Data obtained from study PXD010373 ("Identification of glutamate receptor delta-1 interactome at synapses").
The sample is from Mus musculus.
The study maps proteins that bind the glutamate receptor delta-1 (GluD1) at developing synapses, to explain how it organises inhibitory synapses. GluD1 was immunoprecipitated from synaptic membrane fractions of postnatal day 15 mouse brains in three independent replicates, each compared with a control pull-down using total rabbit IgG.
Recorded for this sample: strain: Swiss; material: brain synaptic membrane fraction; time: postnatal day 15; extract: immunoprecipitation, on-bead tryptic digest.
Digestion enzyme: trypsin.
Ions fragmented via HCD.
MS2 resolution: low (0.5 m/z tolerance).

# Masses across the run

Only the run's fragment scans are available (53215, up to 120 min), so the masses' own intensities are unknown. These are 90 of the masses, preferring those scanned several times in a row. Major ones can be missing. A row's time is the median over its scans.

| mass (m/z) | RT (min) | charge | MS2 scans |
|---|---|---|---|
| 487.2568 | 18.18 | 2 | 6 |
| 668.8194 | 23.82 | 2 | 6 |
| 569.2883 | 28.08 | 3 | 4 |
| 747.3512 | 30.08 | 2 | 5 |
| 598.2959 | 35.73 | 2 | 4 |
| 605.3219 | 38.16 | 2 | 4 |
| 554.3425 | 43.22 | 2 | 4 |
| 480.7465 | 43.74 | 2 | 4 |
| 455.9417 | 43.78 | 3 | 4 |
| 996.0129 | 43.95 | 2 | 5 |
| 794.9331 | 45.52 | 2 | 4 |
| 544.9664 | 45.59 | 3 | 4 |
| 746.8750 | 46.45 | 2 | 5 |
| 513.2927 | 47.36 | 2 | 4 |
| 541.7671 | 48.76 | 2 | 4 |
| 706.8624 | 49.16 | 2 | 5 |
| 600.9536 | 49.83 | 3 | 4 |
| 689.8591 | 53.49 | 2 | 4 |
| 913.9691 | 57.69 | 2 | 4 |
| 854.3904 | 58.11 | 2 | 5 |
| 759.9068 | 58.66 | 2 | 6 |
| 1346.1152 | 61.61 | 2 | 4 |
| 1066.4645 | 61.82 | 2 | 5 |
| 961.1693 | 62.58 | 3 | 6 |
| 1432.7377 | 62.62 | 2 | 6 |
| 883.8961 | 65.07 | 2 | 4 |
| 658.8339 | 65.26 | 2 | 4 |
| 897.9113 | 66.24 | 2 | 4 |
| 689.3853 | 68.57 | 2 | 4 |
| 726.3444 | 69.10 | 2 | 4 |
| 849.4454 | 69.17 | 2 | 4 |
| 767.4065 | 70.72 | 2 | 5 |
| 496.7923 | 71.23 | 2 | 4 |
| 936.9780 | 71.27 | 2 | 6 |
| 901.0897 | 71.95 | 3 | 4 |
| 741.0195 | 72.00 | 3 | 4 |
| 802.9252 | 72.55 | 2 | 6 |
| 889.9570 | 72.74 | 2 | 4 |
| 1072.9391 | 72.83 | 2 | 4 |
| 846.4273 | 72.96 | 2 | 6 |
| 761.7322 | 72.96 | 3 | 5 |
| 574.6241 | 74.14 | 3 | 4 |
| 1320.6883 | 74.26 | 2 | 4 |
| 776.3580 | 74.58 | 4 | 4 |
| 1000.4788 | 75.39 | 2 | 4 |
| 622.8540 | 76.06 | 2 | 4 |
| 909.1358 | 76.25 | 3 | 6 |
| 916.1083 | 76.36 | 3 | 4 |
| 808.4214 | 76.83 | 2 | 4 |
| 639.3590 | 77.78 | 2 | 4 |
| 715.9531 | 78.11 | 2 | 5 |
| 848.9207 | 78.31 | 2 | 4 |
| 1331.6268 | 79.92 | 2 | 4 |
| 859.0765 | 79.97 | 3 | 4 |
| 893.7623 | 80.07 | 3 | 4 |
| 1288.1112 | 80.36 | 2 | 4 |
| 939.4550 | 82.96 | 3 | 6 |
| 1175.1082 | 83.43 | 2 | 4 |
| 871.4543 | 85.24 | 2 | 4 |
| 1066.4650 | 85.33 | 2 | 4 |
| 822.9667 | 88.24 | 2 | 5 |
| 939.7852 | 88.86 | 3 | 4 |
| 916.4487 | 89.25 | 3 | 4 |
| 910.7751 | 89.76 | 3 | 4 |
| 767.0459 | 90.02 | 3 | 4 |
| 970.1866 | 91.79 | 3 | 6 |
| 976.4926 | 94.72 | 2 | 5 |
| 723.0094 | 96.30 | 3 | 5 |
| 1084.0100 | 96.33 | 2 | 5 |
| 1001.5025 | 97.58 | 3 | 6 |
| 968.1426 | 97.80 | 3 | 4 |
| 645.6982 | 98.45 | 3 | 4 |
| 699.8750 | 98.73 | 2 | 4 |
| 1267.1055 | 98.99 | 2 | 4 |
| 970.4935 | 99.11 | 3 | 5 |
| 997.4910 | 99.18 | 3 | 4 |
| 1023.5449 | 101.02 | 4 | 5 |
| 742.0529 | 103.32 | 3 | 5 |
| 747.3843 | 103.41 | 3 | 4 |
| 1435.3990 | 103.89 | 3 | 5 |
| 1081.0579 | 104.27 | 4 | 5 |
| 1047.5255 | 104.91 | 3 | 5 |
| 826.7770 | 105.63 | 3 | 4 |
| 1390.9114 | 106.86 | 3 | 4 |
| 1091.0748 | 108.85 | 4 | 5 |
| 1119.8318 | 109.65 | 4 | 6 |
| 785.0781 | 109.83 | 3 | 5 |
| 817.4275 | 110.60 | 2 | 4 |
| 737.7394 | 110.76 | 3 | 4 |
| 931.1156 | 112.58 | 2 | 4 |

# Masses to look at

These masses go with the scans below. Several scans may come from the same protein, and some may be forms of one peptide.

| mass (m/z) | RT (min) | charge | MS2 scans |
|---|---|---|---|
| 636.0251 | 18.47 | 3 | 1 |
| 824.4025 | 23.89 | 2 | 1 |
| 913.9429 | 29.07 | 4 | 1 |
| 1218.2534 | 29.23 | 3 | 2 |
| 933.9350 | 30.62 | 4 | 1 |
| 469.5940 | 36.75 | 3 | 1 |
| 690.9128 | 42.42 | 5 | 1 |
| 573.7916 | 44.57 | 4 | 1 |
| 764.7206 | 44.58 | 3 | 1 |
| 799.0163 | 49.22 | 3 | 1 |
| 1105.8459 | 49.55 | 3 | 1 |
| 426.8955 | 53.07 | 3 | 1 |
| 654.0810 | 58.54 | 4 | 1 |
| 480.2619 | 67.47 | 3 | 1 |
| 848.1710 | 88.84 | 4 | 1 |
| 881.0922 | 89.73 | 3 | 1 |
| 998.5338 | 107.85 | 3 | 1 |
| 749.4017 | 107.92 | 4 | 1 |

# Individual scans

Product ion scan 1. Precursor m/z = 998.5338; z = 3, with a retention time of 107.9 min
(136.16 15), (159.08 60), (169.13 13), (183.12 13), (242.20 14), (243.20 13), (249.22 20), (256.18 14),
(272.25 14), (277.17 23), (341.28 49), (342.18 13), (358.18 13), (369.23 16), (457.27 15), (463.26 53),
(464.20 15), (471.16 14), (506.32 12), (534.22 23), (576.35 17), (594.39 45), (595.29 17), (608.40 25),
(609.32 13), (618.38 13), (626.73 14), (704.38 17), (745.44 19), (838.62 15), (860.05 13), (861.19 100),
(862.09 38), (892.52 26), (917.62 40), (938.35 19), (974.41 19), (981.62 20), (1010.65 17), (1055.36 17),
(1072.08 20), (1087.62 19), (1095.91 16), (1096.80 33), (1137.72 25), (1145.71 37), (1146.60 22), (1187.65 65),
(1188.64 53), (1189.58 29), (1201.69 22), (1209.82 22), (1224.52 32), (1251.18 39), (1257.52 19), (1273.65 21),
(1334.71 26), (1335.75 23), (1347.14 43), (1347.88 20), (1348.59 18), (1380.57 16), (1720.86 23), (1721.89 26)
ID: LYWLQVDNQLPGTMFPVVFHPVAPPK (firm, 99%)
Interpreted peaks: y3 341.28, y5++ 256.18, y6 608.40, y7 745.44, y8 892.52, y11 1187.65, y11++ 594.39, y12 1334.71, y16 1720.86, y16++ 861.19, y17++ 917.62, y18++ 981.62, y20++ 1095.91, y21++ 1145.71, y22++ 1209.82, b2 277.17, b3 463.26, b4 576.35, b5 704.38, b10 1273.65, a2 249.22, immonium Y 136.16, immonium W 159.08, b3 iso1 464.20, y6 iso1 609.32, y11 iso1 1188.64, y12 iso1 1335.75, y16 iso1 1721.89

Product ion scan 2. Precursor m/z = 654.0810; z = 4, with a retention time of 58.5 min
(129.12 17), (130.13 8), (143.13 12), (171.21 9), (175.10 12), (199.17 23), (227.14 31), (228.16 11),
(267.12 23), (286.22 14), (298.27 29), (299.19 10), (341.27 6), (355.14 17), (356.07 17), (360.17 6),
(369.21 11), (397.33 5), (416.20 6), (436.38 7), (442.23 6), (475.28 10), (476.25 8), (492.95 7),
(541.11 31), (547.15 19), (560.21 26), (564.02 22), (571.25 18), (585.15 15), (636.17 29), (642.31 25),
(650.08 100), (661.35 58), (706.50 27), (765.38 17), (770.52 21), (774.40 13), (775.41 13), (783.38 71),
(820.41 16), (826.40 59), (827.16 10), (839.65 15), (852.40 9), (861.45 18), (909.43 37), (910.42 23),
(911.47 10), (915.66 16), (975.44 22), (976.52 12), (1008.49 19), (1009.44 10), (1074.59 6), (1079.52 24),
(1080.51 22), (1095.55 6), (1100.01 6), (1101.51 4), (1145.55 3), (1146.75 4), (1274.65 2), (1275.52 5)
ID: HEGFERDLAALGDKVNSLGETAQR (firm, 99%)
Interpreted peaks: y1 175.10, y4 475.28, y6 661.35, y7 774.40, y8 861.45, y9 975.44, y10 1074.59, y21++ 1145.55, y22+++ 783.38, y23+++ 826.40, b2 267.12, b7++ 436.38, b8++ 492.95, b10++ 564.02, b13++ 706.50, b14++ 770.52, b15+++ 547.15, b16+++ 585.15, y2-NH3 286.22, b15++ or y23-H2O+++ 820.41, y9 iso1 976.52

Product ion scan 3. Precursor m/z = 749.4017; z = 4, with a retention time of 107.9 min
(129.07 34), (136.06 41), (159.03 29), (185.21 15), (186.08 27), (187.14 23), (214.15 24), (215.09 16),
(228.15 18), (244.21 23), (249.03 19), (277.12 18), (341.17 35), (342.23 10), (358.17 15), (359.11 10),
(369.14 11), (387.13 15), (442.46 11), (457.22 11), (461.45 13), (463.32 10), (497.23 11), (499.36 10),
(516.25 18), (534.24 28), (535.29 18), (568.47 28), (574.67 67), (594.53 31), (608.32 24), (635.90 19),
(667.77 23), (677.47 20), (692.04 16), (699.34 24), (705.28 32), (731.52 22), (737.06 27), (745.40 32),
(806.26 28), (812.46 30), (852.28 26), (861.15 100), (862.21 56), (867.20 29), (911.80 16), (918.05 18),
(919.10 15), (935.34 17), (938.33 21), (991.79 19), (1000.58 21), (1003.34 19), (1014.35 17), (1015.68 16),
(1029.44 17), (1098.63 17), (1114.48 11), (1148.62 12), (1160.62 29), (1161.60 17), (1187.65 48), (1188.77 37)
ID: LYWLQVDNQLPGTMFPVVFHPVAPPK selected as M+1 (firm, 98%)
Interpreted peaks: y2 244.21, y3 341.17, y6 608.32, y7 745.40, y11 1187.65, y11++ 594.53, y15++ 812.46, y16++ 861.15, y16+++ 574.67, b2 277.12, b3 463.32, b9 1160.62, y1-H2O 129.07, immonium Y 136.06, immonium W 159.03, b9 iso1 1161.60, y11 iso1 1188.77

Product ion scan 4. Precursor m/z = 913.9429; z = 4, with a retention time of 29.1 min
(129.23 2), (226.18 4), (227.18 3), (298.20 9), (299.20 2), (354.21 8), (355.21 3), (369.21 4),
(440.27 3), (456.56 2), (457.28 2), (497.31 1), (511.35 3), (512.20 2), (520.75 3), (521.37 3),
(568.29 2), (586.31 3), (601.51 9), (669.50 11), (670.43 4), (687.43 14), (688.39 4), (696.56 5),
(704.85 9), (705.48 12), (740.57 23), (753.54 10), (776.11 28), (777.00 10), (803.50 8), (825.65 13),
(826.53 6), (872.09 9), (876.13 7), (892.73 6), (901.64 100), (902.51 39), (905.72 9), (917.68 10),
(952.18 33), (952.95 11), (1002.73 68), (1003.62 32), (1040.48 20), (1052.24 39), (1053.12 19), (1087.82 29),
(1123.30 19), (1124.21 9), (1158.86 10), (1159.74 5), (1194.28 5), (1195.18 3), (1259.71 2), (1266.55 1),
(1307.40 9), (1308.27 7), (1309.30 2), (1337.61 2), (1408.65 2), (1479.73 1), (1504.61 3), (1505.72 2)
ID: KAQEETPQQPEAAAAVTTPVTPAGHSHPETNSNEK (firm, 99%)
Interpreted peaks: y14 1504.61, y17++ 901.64, y17+++ 601.51, y18++ 952.18, y19++ 1002.73, y20++ 1052.24, y21++ 1087.82, y22++ 1123.30, y23++ 1158.86, y24++ 1194.28, y26++ 1307.40, y26+++ 872.09, b4 457.28, b5 586.31, b6 687.43, b9 1040.48, b9++ 520.75, b11 1266.55, b12 1337.61, b13 1408.65, b14 1479.73, b14++ 740.57, b15++ 776.11, b16++ 825.65, b17++ 876.13, y1-H2O 129.23, b4-NH3 440.27, b18-H2O++ 917.68, b6 iso1 688.39, y14 iso1 1505.72

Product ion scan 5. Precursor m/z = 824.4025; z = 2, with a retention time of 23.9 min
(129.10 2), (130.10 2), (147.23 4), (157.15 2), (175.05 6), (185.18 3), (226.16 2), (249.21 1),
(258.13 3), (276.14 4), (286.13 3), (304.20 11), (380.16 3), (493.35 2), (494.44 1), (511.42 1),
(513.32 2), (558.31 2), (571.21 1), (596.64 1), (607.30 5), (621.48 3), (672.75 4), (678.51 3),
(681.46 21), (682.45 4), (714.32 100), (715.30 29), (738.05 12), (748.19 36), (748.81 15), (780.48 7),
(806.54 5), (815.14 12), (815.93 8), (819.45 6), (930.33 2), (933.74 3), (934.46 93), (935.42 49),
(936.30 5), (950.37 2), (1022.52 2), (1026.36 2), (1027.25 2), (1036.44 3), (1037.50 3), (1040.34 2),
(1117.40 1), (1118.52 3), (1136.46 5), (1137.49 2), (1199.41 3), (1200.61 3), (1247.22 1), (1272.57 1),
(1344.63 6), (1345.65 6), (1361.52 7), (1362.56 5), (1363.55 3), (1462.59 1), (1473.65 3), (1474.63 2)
ID: AVVYRETDPSPEER (good, 90%)
Interpreted peaks: y1 175.05, y2 304.20, y6 714.32, b7 819.45, b8 934.46, b10 1118.52, b12 1344.63, b13 1473.65, y1-H2O 157.15, y2-H2O 286.13, y4-NH3 513.32, y11-NH3 1361.52, parent-H2O++ 815.14, y6 iso1 715.30, b8 iso1 935.42, b12 iso1 1345.65, y11-NH3 iso1 1362.56, b13 iso1 1474.63

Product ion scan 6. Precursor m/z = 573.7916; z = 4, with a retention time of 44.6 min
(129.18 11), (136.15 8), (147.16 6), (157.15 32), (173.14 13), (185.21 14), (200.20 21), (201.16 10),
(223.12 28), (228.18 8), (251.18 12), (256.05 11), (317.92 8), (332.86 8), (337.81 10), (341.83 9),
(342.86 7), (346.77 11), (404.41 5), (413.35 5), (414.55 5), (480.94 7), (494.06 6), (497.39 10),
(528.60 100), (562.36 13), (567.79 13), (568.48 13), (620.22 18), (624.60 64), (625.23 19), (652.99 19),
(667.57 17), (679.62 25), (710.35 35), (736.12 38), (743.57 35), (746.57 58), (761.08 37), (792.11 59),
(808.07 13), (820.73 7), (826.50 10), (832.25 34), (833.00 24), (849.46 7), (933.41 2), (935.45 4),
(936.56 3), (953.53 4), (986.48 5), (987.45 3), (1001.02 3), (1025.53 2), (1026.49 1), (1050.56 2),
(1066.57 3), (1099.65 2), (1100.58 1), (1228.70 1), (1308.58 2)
ID: TYRGMTPGEAEIHFLENAKK (firm, 99%)
Interpreted peaks: y1 147.16, y7 849.46, y8 986.48, y8++ 494.06, y9 1099.65, y10 1228.70, y13++ 743.57, y14++ 792.11, y14+++ 528.60, y15+++ 562.36, y17+++ 624.60, b6 710.35, b9++ 497.39, y1-H2O 129.18, immonium Y 136.15, y8 iso1 987.45, y9 iso1 1100.58

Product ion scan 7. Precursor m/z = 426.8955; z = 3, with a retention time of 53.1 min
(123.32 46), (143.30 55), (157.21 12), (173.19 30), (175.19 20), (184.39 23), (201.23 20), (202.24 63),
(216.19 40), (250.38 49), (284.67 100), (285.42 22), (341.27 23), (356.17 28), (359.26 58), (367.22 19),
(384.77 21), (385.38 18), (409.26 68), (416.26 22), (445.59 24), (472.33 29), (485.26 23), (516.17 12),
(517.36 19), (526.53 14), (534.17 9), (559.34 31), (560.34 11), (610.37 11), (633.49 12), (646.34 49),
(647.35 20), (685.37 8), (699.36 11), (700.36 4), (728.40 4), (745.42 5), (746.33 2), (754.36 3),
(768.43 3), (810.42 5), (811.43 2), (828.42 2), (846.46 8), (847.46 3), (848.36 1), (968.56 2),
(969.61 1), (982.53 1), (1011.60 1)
ID: AETMTVSSLAIR (firm, 99%)
Interpreted peaks: y1 175.19, y3 359.26, y4 472.33, y5 559.34, y6 646.34, y7 745.42, y8 846.46, b2 201.23, b5 534.17, y1-H2O 157.21, y3-H2O 341.27, y7-NH3 728.40, b5-H2O 516.17, a2 173.19, y5 iso1 560.34, y6 iso1 647.35, y7 iso1 746.33, y8 iso1 847.46

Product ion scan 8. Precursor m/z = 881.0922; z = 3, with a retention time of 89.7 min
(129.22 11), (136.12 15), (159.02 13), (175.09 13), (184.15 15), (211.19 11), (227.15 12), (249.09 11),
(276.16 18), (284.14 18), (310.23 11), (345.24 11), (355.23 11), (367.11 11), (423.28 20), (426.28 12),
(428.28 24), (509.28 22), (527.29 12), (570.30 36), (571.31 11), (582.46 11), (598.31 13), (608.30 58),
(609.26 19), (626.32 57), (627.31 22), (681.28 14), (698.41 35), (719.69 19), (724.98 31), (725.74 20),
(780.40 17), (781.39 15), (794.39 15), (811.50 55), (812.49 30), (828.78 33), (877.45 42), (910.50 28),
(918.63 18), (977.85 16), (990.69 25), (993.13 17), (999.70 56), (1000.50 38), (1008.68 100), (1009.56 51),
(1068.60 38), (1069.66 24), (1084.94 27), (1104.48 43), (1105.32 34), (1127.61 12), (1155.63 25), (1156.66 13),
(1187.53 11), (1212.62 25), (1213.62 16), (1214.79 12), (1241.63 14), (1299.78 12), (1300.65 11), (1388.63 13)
ID: AAGPETVPGEMGTGSSGSGTVLQFFTR (firm, 99%)
Interpreted peaks: y1 175.09, y2 276.16, y3 423.28, y4 570.30, y5 698.41, y6 811.50, y7 910.50, y9 1068.60, y10 1155.63, y11 1212.62, y12 1299.78, y20++ 1008.68, b5 426.28, b6 527.29, b7 626.32, b9 780.40, y6-NH3 794.39, b6-H2O 509.28, b7-H2O 608.30, a7 598.31, y4 iso1 571.31, b7-H2O iso1 609.26, b7 iso1 627.31, y6 iso1 812.49, y9 iso1 1069.66, y10 iso1 1156.66, y11 iso1 1213.62, y12 iso1 1300.65

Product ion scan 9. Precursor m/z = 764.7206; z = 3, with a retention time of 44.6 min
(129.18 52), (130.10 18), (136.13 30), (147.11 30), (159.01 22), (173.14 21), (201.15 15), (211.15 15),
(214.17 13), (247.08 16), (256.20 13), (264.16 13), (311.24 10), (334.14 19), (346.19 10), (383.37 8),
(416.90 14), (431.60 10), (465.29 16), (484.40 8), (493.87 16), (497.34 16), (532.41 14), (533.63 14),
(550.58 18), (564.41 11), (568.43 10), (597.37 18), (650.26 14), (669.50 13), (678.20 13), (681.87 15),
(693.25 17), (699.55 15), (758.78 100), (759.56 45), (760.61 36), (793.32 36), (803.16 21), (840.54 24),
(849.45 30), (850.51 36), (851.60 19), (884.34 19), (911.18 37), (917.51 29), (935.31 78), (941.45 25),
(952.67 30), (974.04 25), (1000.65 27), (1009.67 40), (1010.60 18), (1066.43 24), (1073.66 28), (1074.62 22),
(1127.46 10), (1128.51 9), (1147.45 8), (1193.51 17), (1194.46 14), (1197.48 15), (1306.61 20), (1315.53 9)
Same neutral mass as scan 6, at another charge and at about the same time. Shared peaks include scan 6's b9++, y1, y7 and y8++.
ID: TYRGMTPGEAEIHFLENAKK (good, 90%)
Interpreted peaks: y1 147.11, y3 346.19, y7 849.45, y8++ 493.87, y9++ 550.58, y11++ 650.26, b3++ 211.15, b9++ 497.34, b11 1193.51, b11++ 597.37, b12 1306.61, b17++ 974.04, b18++ 1009.67, b19++ 1073.66, y1-H2O 129.18, b2-H2O 247.08, b6-NH3 693.25, b18-H2O++ 1000.65, parent-H2O+++ 758.78, immonium Y 136.13, b11 iso1 1194.46

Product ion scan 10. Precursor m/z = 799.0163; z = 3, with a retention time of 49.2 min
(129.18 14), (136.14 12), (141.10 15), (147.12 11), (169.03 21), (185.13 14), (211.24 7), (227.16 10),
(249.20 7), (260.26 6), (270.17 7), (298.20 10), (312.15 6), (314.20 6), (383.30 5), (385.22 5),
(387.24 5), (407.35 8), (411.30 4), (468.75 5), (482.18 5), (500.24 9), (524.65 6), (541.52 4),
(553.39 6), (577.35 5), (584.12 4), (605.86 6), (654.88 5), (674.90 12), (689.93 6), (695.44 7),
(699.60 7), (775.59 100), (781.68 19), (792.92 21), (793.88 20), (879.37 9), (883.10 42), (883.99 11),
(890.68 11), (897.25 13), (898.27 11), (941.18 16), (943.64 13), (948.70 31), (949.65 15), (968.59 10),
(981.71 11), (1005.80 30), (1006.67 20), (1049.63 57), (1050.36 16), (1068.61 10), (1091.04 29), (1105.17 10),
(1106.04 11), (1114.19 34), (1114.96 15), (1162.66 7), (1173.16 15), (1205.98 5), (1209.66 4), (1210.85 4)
ID: APESDMGDEDQDQERDAVFLK (firm, 99%)
Interpreted peaks: y1 147.12, y2 260.26, y3 407.35, y5 577.35, y9++ 553.39, y11++ 674.90, y15++ 883.10, y16++ 948.70, y17++ 1005.80, y18++ 1049.63, y19++ 1114.19, y20++ 1162.66, y20+++ 775.59, b2 169.03, b3 298.20, b4 385.22, b5 500.24, b19++ 1068.61, y1-H2O 129.18, y19-H2O++ 1105.17, b5-H2O 482.18, a2 141.10, a3 270.17

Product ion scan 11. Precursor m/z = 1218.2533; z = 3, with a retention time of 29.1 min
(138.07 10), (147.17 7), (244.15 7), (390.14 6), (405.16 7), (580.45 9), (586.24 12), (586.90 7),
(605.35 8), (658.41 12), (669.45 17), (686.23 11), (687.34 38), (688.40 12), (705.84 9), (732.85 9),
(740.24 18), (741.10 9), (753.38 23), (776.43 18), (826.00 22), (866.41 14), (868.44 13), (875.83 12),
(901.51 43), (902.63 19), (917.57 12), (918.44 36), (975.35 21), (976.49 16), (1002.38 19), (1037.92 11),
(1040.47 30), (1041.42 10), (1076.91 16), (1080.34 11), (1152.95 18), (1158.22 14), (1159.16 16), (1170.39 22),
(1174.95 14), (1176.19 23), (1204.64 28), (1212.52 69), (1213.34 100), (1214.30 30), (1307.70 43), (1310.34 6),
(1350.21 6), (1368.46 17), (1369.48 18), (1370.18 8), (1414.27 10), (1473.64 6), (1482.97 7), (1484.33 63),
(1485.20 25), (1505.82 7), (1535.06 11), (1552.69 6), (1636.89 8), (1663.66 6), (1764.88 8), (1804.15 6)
The same neutral mass as scan 4, in a different charge state and at about the same time. Shared peaks include scan 4's b5, b6, b9, b14++, b17++, y17++ and y19++.
ID: KAQEETPQQPEAAAAVTTPVTPAGHSHPETNSNEK (good, 90%)
Interpreted peaks: y1 147.17, y3 390.14, y8 918.44, y17++ 901.51, y19++ 1002.38, y32++ 1663.66, b5 586.24, b6 687.34, b9 1040.47, b14++ 740.24, b17++ 875.83, b19++ 975.35, b27++ 1368.46, b18-H2O++ 917.57, b12++ or b6-H2O 669.45, parent-H2O+++ 1212.52, b6 iso1 688.40, b9 iso1 1041.42

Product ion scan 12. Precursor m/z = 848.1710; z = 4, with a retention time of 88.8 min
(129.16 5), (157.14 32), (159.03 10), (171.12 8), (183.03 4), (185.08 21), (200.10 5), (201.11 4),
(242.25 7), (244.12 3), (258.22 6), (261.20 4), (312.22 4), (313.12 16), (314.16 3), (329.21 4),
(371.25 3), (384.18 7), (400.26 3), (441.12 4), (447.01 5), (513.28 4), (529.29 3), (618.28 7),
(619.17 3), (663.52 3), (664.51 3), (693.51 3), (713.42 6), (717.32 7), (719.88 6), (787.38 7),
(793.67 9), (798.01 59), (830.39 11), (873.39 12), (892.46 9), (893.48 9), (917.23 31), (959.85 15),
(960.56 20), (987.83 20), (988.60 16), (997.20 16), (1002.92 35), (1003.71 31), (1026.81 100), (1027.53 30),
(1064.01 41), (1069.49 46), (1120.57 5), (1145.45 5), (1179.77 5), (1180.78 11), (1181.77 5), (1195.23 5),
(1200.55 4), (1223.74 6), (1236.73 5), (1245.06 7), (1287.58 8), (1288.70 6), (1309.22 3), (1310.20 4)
ID: ALQAEEMEQADHEVALSLHSLGLSLVNNENK (firm, 99%)
Interpreted peaks: y2 261.20, y5 618.28, y6 717.32, y7 830.39, y11 1200.55, y12 1287.58, y24++ 1309.22, y24+++ 873.39, y26+++ 959.85, y27+++ 1002.92, y28+++ 1026.81, b2 185.08, b3 313.12, b4 384.18, b5 513.28, a2 157.14, y8 or y25+++ 917.23, y29+++ or y10-H2O 1069.49, y22++ or b22++ 1180.78, y5 iso1 619.17, y12 iso1 1288.70

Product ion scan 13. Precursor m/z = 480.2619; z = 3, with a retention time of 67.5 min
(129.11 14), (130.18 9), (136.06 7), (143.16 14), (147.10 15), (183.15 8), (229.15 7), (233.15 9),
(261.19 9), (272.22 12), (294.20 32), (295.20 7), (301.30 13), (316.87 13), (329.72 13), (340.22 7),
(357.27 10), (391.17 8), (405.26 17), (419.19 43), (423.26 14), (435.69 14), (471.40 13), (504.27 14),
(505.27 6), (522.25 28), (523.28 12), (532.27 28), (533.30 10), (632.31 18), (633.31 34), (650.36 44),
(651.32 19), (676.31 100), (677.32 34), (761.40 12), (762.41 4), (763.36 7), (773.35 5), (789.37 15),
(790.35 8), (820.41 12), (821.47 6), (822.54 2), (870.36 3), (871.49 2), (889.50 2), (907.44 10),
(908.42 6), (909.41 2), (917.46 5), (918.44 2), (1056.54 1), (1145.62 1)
ID: RDFLSGIQVEFK (firm, 99%)
Interpreted peaks: y1 147.10, y2 294.20, y3 423.26, y4 522.25, y5 650.36, y6 763.36, y7 820.41, y8 907.44, b2 272.22, b3 419.19, b4 532.27, b6 676.31, b7 789.37, b8 917.46, b10 1145.62, y3-H2O 405.26, y5-H2O 632.31, y8-H2O 889.50, b6-H2O++ 329.72, a3 391.17, a1 or y1-H2O 129.11, y4-H2O or a4 504.27, y4 iso1 523.28, b4 iso1 533.30, y5 iso1 651.32, b6 iso1 677.32, b7 iso1 790.35, y7 iso1 821.47, y8 iso1 908.42, b8 iso1 918.44

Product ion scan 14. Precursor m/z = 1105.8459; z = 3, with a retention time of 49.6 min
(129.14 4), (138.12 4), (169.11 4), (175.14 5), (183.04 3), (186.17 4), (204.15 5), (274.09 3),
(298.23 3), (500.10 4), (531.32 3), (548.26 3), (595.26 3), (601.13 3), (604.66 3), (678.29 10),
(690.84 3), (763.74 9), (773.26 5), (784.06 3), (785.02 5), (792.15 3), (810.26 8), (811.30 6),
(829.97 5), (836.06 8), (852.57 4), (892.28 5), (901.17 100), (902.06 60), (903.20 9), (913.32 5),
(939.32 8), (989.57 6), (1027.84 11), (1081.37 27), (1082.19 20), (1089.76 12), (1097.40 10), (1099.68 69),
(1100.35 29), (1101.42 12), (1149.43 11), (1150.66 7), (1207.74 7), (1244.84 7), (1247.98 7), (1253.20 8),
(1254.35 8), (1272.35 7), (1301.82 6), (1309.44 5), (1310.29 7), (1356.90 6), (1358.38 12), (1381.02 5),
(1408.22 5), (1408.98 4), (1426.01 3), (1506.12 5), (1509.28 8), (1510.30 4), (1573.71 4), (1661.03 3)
ID: APESDTGDEDQDQERDAVFLKDNHLAIER selected as M+2 (tentative, 40%); else APESDTGDEDQDQ[+0.9840]ERDAVFLKDNHLAIER selected as M+1 (speculative, 30%); else APESDTGDEDQ[+0.9840]DQERDAVFLKDNHLAIER selected as M+1 (speculative, 25%)
Either deamidation, or the instrument picked a heavier isotope.
Interpreted peaks (top candidate): y1 175.14, y7 852.57, y9++ 548.26, y11++ 678.29, y13++ 763.74, y17++ 1027.84, y19++ 1149.43, b2 169.11, b3 298.23, b5 500.10, b8 773.26

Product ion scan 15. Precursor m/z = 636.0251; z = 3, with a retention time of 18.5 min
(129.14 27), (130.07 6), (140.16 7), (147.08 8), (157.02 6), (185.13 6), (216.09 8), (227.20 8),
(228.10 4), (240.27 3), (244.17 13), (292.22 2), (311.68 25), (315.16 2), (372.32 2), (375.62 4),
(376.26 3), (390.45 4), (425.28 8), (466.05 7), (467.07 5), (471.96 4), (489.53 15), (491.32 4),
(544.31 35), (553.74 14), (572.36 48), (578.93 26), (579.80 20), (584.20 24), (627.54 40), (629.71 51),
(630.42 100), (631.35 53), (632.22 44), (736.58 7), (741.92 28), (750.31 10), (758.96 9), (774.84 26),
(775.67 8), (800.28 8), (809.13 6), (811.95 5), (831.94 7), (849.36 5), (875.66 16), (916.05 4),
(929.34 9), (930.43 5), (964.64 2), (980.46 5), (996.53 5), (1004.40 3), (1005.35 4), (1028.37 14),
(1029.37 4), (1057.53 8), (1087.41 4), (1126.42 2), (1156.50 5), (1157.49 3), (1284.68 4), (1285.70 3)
ID: AGLREGSEEKVKPPRPR (good, 90%)
Interpreted peaks: y5++ 311.68, y6 750.31, y6++ 375.62, y7 849.36, y7++ 425.28, y8++ 489.53, y9++ 553.74, b2 129.14, b6 584.20, b8 800.28, b9 929.34, b10 1057.53, b11 1156.50, b11++ 578.93, b12 1284.68, y1-H2O 157.02, b9 iso1 930.43, b11 iso1 1157.49, b12 iso1 1285.70

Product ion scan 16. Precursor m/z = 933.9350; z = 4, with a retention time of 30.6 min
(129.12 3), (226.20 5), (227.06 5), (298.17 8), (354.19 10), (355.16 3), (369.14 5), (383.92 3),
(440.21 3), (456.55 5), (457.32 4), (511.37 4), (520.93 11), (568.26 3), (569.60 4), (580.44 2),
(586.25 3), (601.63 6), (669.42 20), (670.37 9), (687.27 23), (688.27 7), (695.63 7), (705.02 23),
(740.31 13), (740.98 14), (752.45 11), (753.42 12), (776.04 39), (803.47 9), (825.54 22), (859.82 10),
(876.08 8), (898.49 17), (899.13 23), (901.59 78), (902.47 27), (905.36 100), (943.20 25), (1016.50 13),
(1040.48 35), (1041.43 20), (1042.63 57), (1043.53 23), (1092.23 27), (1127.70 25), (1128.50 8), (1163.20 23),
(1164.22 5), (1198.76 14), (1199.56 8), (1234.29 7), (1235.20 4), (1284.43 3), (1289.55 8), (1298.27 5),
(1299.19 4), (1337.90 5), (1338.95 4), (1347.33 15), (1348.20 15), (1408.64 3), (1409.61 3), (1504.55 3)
Against scan 4, the neutral mass is about 79.97 Da heavier. Shared peaks include that scan's b9++, b13, b14++, b16++, b17++, y14, y17++ and y17+++. Shifted by that mass, divided by the ion's charge: that scan's y19++ to 1042.63, y20++ to 1092.23, y21++ to 1127.70, y22++ to 1163.20, y23++ to 1198.76.
ID: KAQEETPQQPEAAAAVTT[+79.9663]PVTPAGHSHPETNSNEK (good, 90%)
Interpreted peaks: y14 1504.55, y17++ 901.59, y17+++ 601.63, y19++ 1042.63, y20++ 1092.23, y21++ 1127.70, y22++ 1163.20, y23++ 1198.76, y24++ 1234.29, y26++ 1347.33, y26+++ 898.49, y29+++ 1016.50, b5 586.25, b6 687.27, b9 1040.48, b9++ 520.93, b13 1408.64, b13++ 705.02, b14++ 740.31, b16++ 825.54, b17++ 876.08, y1-H2O 129.12, y18-H3PO4++ 943.20, y25-H2O++ 1289.55, y26-H3PO4++ 1298.27, b4-NH3 440.21, b5-H2O 568.26, b12++ or b6-H2O 669.42, b15++ or y22+++ 776.04, y15++ or y7-H2O 803.47, b6 iso1 688.27, b9 iso1 1041.43, b13 iso1 1409.61

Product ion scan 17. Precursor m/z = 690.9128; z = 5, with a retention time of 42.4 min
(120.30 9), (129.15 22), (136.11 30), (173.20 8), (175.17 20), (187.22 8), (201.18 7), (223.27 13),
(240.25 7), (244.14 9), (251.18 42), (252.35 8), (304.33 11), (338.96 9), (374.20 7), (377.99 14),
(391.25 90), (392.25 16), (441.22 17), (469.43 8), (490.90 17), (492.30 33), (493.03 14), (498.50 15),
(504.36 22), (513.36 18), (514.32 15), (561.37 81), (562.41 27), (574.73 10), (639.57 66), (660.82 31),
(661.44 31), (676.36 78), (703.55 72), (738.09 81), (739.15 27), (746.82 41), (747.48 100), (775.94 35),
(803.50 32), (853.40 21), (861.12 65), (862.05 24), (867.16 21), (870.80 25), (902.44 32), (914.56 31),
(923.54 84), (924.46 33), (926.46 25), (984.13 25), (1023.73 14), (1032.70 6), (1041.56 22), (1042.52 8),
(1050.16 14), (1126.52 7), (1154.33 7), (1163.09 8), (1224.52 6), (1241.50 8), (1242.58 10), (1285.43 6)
ID: HLTQQDTRPAEQSLDMDDKDYSEADGLSER (firm, 99%)
Interpreted peaks: y1 175.17, y2 304.33, y3 391.25, y4 504.36, y5 561.37, y6 676.36, y6++ 338.96, y7 747.48, y10 1126.52, y11 1241.50, y16++ 923.54, y18++ 1023.73, b2 251.18, b8++ 490.90, b11++ 639.57, b12++ 703.55, b13++ 746.82, b14++ 803.50, b15++ 861.12, b16++ 926.46, b17++ 984.13, b18++ 1041.56, b20++ 1163.09, b20+++ 775.94, b23+++ 902.44, b28+++ 1050.16, y11-NH3 1224.52, b18-H2O++ 1032.70, a2 223.27, b10++ or b15+++ 574.73, immonium Y 136.11, y3 iso1 392.25, y5 iso1 562.41

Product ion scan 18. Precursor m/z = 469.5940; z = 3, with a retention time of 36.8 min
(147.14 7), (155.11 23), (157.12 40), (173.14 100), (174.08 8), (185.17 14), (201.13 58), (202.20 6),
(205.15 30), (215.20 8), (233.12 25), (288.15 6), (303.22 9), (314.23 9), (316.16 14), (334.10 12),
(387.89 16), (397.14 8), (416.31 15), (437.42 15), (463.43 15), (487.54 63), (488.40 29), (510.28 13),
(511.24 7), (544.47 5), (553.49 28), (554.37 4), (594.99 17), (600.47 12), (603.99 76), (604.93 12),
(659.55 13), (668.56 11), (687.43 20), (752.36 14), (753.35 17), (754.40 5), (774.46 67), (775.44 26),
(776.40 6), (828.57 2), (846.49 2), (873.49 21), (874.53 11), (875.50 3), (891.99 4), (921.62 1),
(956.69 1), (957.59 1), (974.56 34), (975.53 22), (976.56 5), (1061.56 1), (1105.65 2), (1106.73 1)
Relative to scan 7, the neutral mass is about 128.10 Da heavier. Shared peaks include scan 7's b2. Shifted by that mass: that scan's y1 to 303.22 (y2 here), y4 to 600.47 (y5 here), y5 to 687.43 (y6 here), y6 to 774.46 (y7 here), y7 to 873.49 (y8 here).
ID: AETMTVSSLAIRK (firm, 99%)
Interpreted peaks: y1 147.14, y2 303.22, y3 416.31, y5 600.47, y6 687.43, y7 774.46, y7++ 387.89, y8 873.49, y8++ 437.42, y9 974.56, y10 1105.65, y10++ 553.49, y11++ 603.99, y12++ 668.56, b2 201.13, y11-H2O++ 594.99, y12-H2O++ 659.55, a2 173.14, y7 iso1 775.44, y8 iso1 874.53, y9 iso1 975.53, y10 iso1 1106.73

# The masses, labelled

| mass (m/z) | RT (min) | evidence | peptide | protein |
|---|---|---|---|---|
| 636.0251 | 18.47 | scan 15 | AGLREGSEEKVKPPRPR | Epb41l1 |
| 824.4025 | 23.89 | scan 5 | AVVYRETDPSPEER | Epb41l1 |
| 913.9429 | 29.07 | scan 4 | KAQEETPQQPEAAAAVTTPVTPAGHSHPETNSNEK | Epb41l1 |
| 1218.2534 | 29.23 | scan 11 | KAQEETPQQPEAAAAVTTPVTPAGHSHPETNSNEK | Epb41l1 |
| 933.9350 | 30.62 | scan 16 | KAQEETPQQPEAAAAVTT[+79.9663]PVTPAGHSHPETNSNEK | Epb41l1 |
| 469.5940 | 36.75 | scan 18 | AETMTVSSLAIRK | Epb41l1 |
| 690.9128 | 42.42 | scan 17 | HLTQQDTRPAEQSLDMDDKDYSEADGLSER | Epb41l1 |
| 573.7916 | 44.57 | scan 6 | TYRGMTPGEAEIHFLENAKK | Epb41l1 |
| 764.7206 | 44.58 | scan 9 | TYRGMTPGEAEIHFLENAKK | Epb41l1 |
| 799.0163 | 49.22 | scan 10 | APESDMGDEDQDQERDAVFLK | Epb41l1 |
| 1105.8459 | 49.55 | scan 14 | APESDTGDEDQDQERDAVFLKDNHLAIER selected as M+2 (uncertain) | a variant or close relative of Epb41l1 |
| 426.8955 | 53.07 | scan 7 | AETMTVSSLAIR | Epb41l1 |
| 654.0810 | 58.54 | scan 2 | HEGFERDLAALGDKVNSLGETAQR | Sptan1 |
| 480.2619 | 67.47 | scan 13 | RDFLSGIQVEFK | Vps13c |
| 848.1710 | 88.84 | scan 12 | ALQAEEMEQADHEVALSLHSLGLSLVNNENK | Vps13c |
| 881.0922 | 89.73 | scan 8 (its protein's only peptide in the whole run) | AAGPETVPGEMGTGSSGSGTVLQFFTR | Cbarp (rests on one peptide) |
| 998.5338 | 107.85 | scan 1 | LYWLQVDNQLPGTMFPVVFHPVAPPK | Vps13c |
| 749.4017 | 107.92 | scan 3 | LYWLQVDNQLPGTMFPVVFHPVAPPK selected as M+1 | Vps13c |

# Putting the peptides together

- Scans 1, 3, 12 and 13: 3 peptides of Intermembrane lipid transfer protein VPS13C (Vps13c, Q8BX70). These scans cover residues 3069-3099, 3176-3187 and 3199-3224 of its 3748 residues.
- Scans 4, 5, 6, 7, 9, 10, 11, 14, 15, 16, 17 and 18: 9 peptides of Band 4.1-like protein 1 (Epb41l1, Q9Z2H5) or of its close relatives.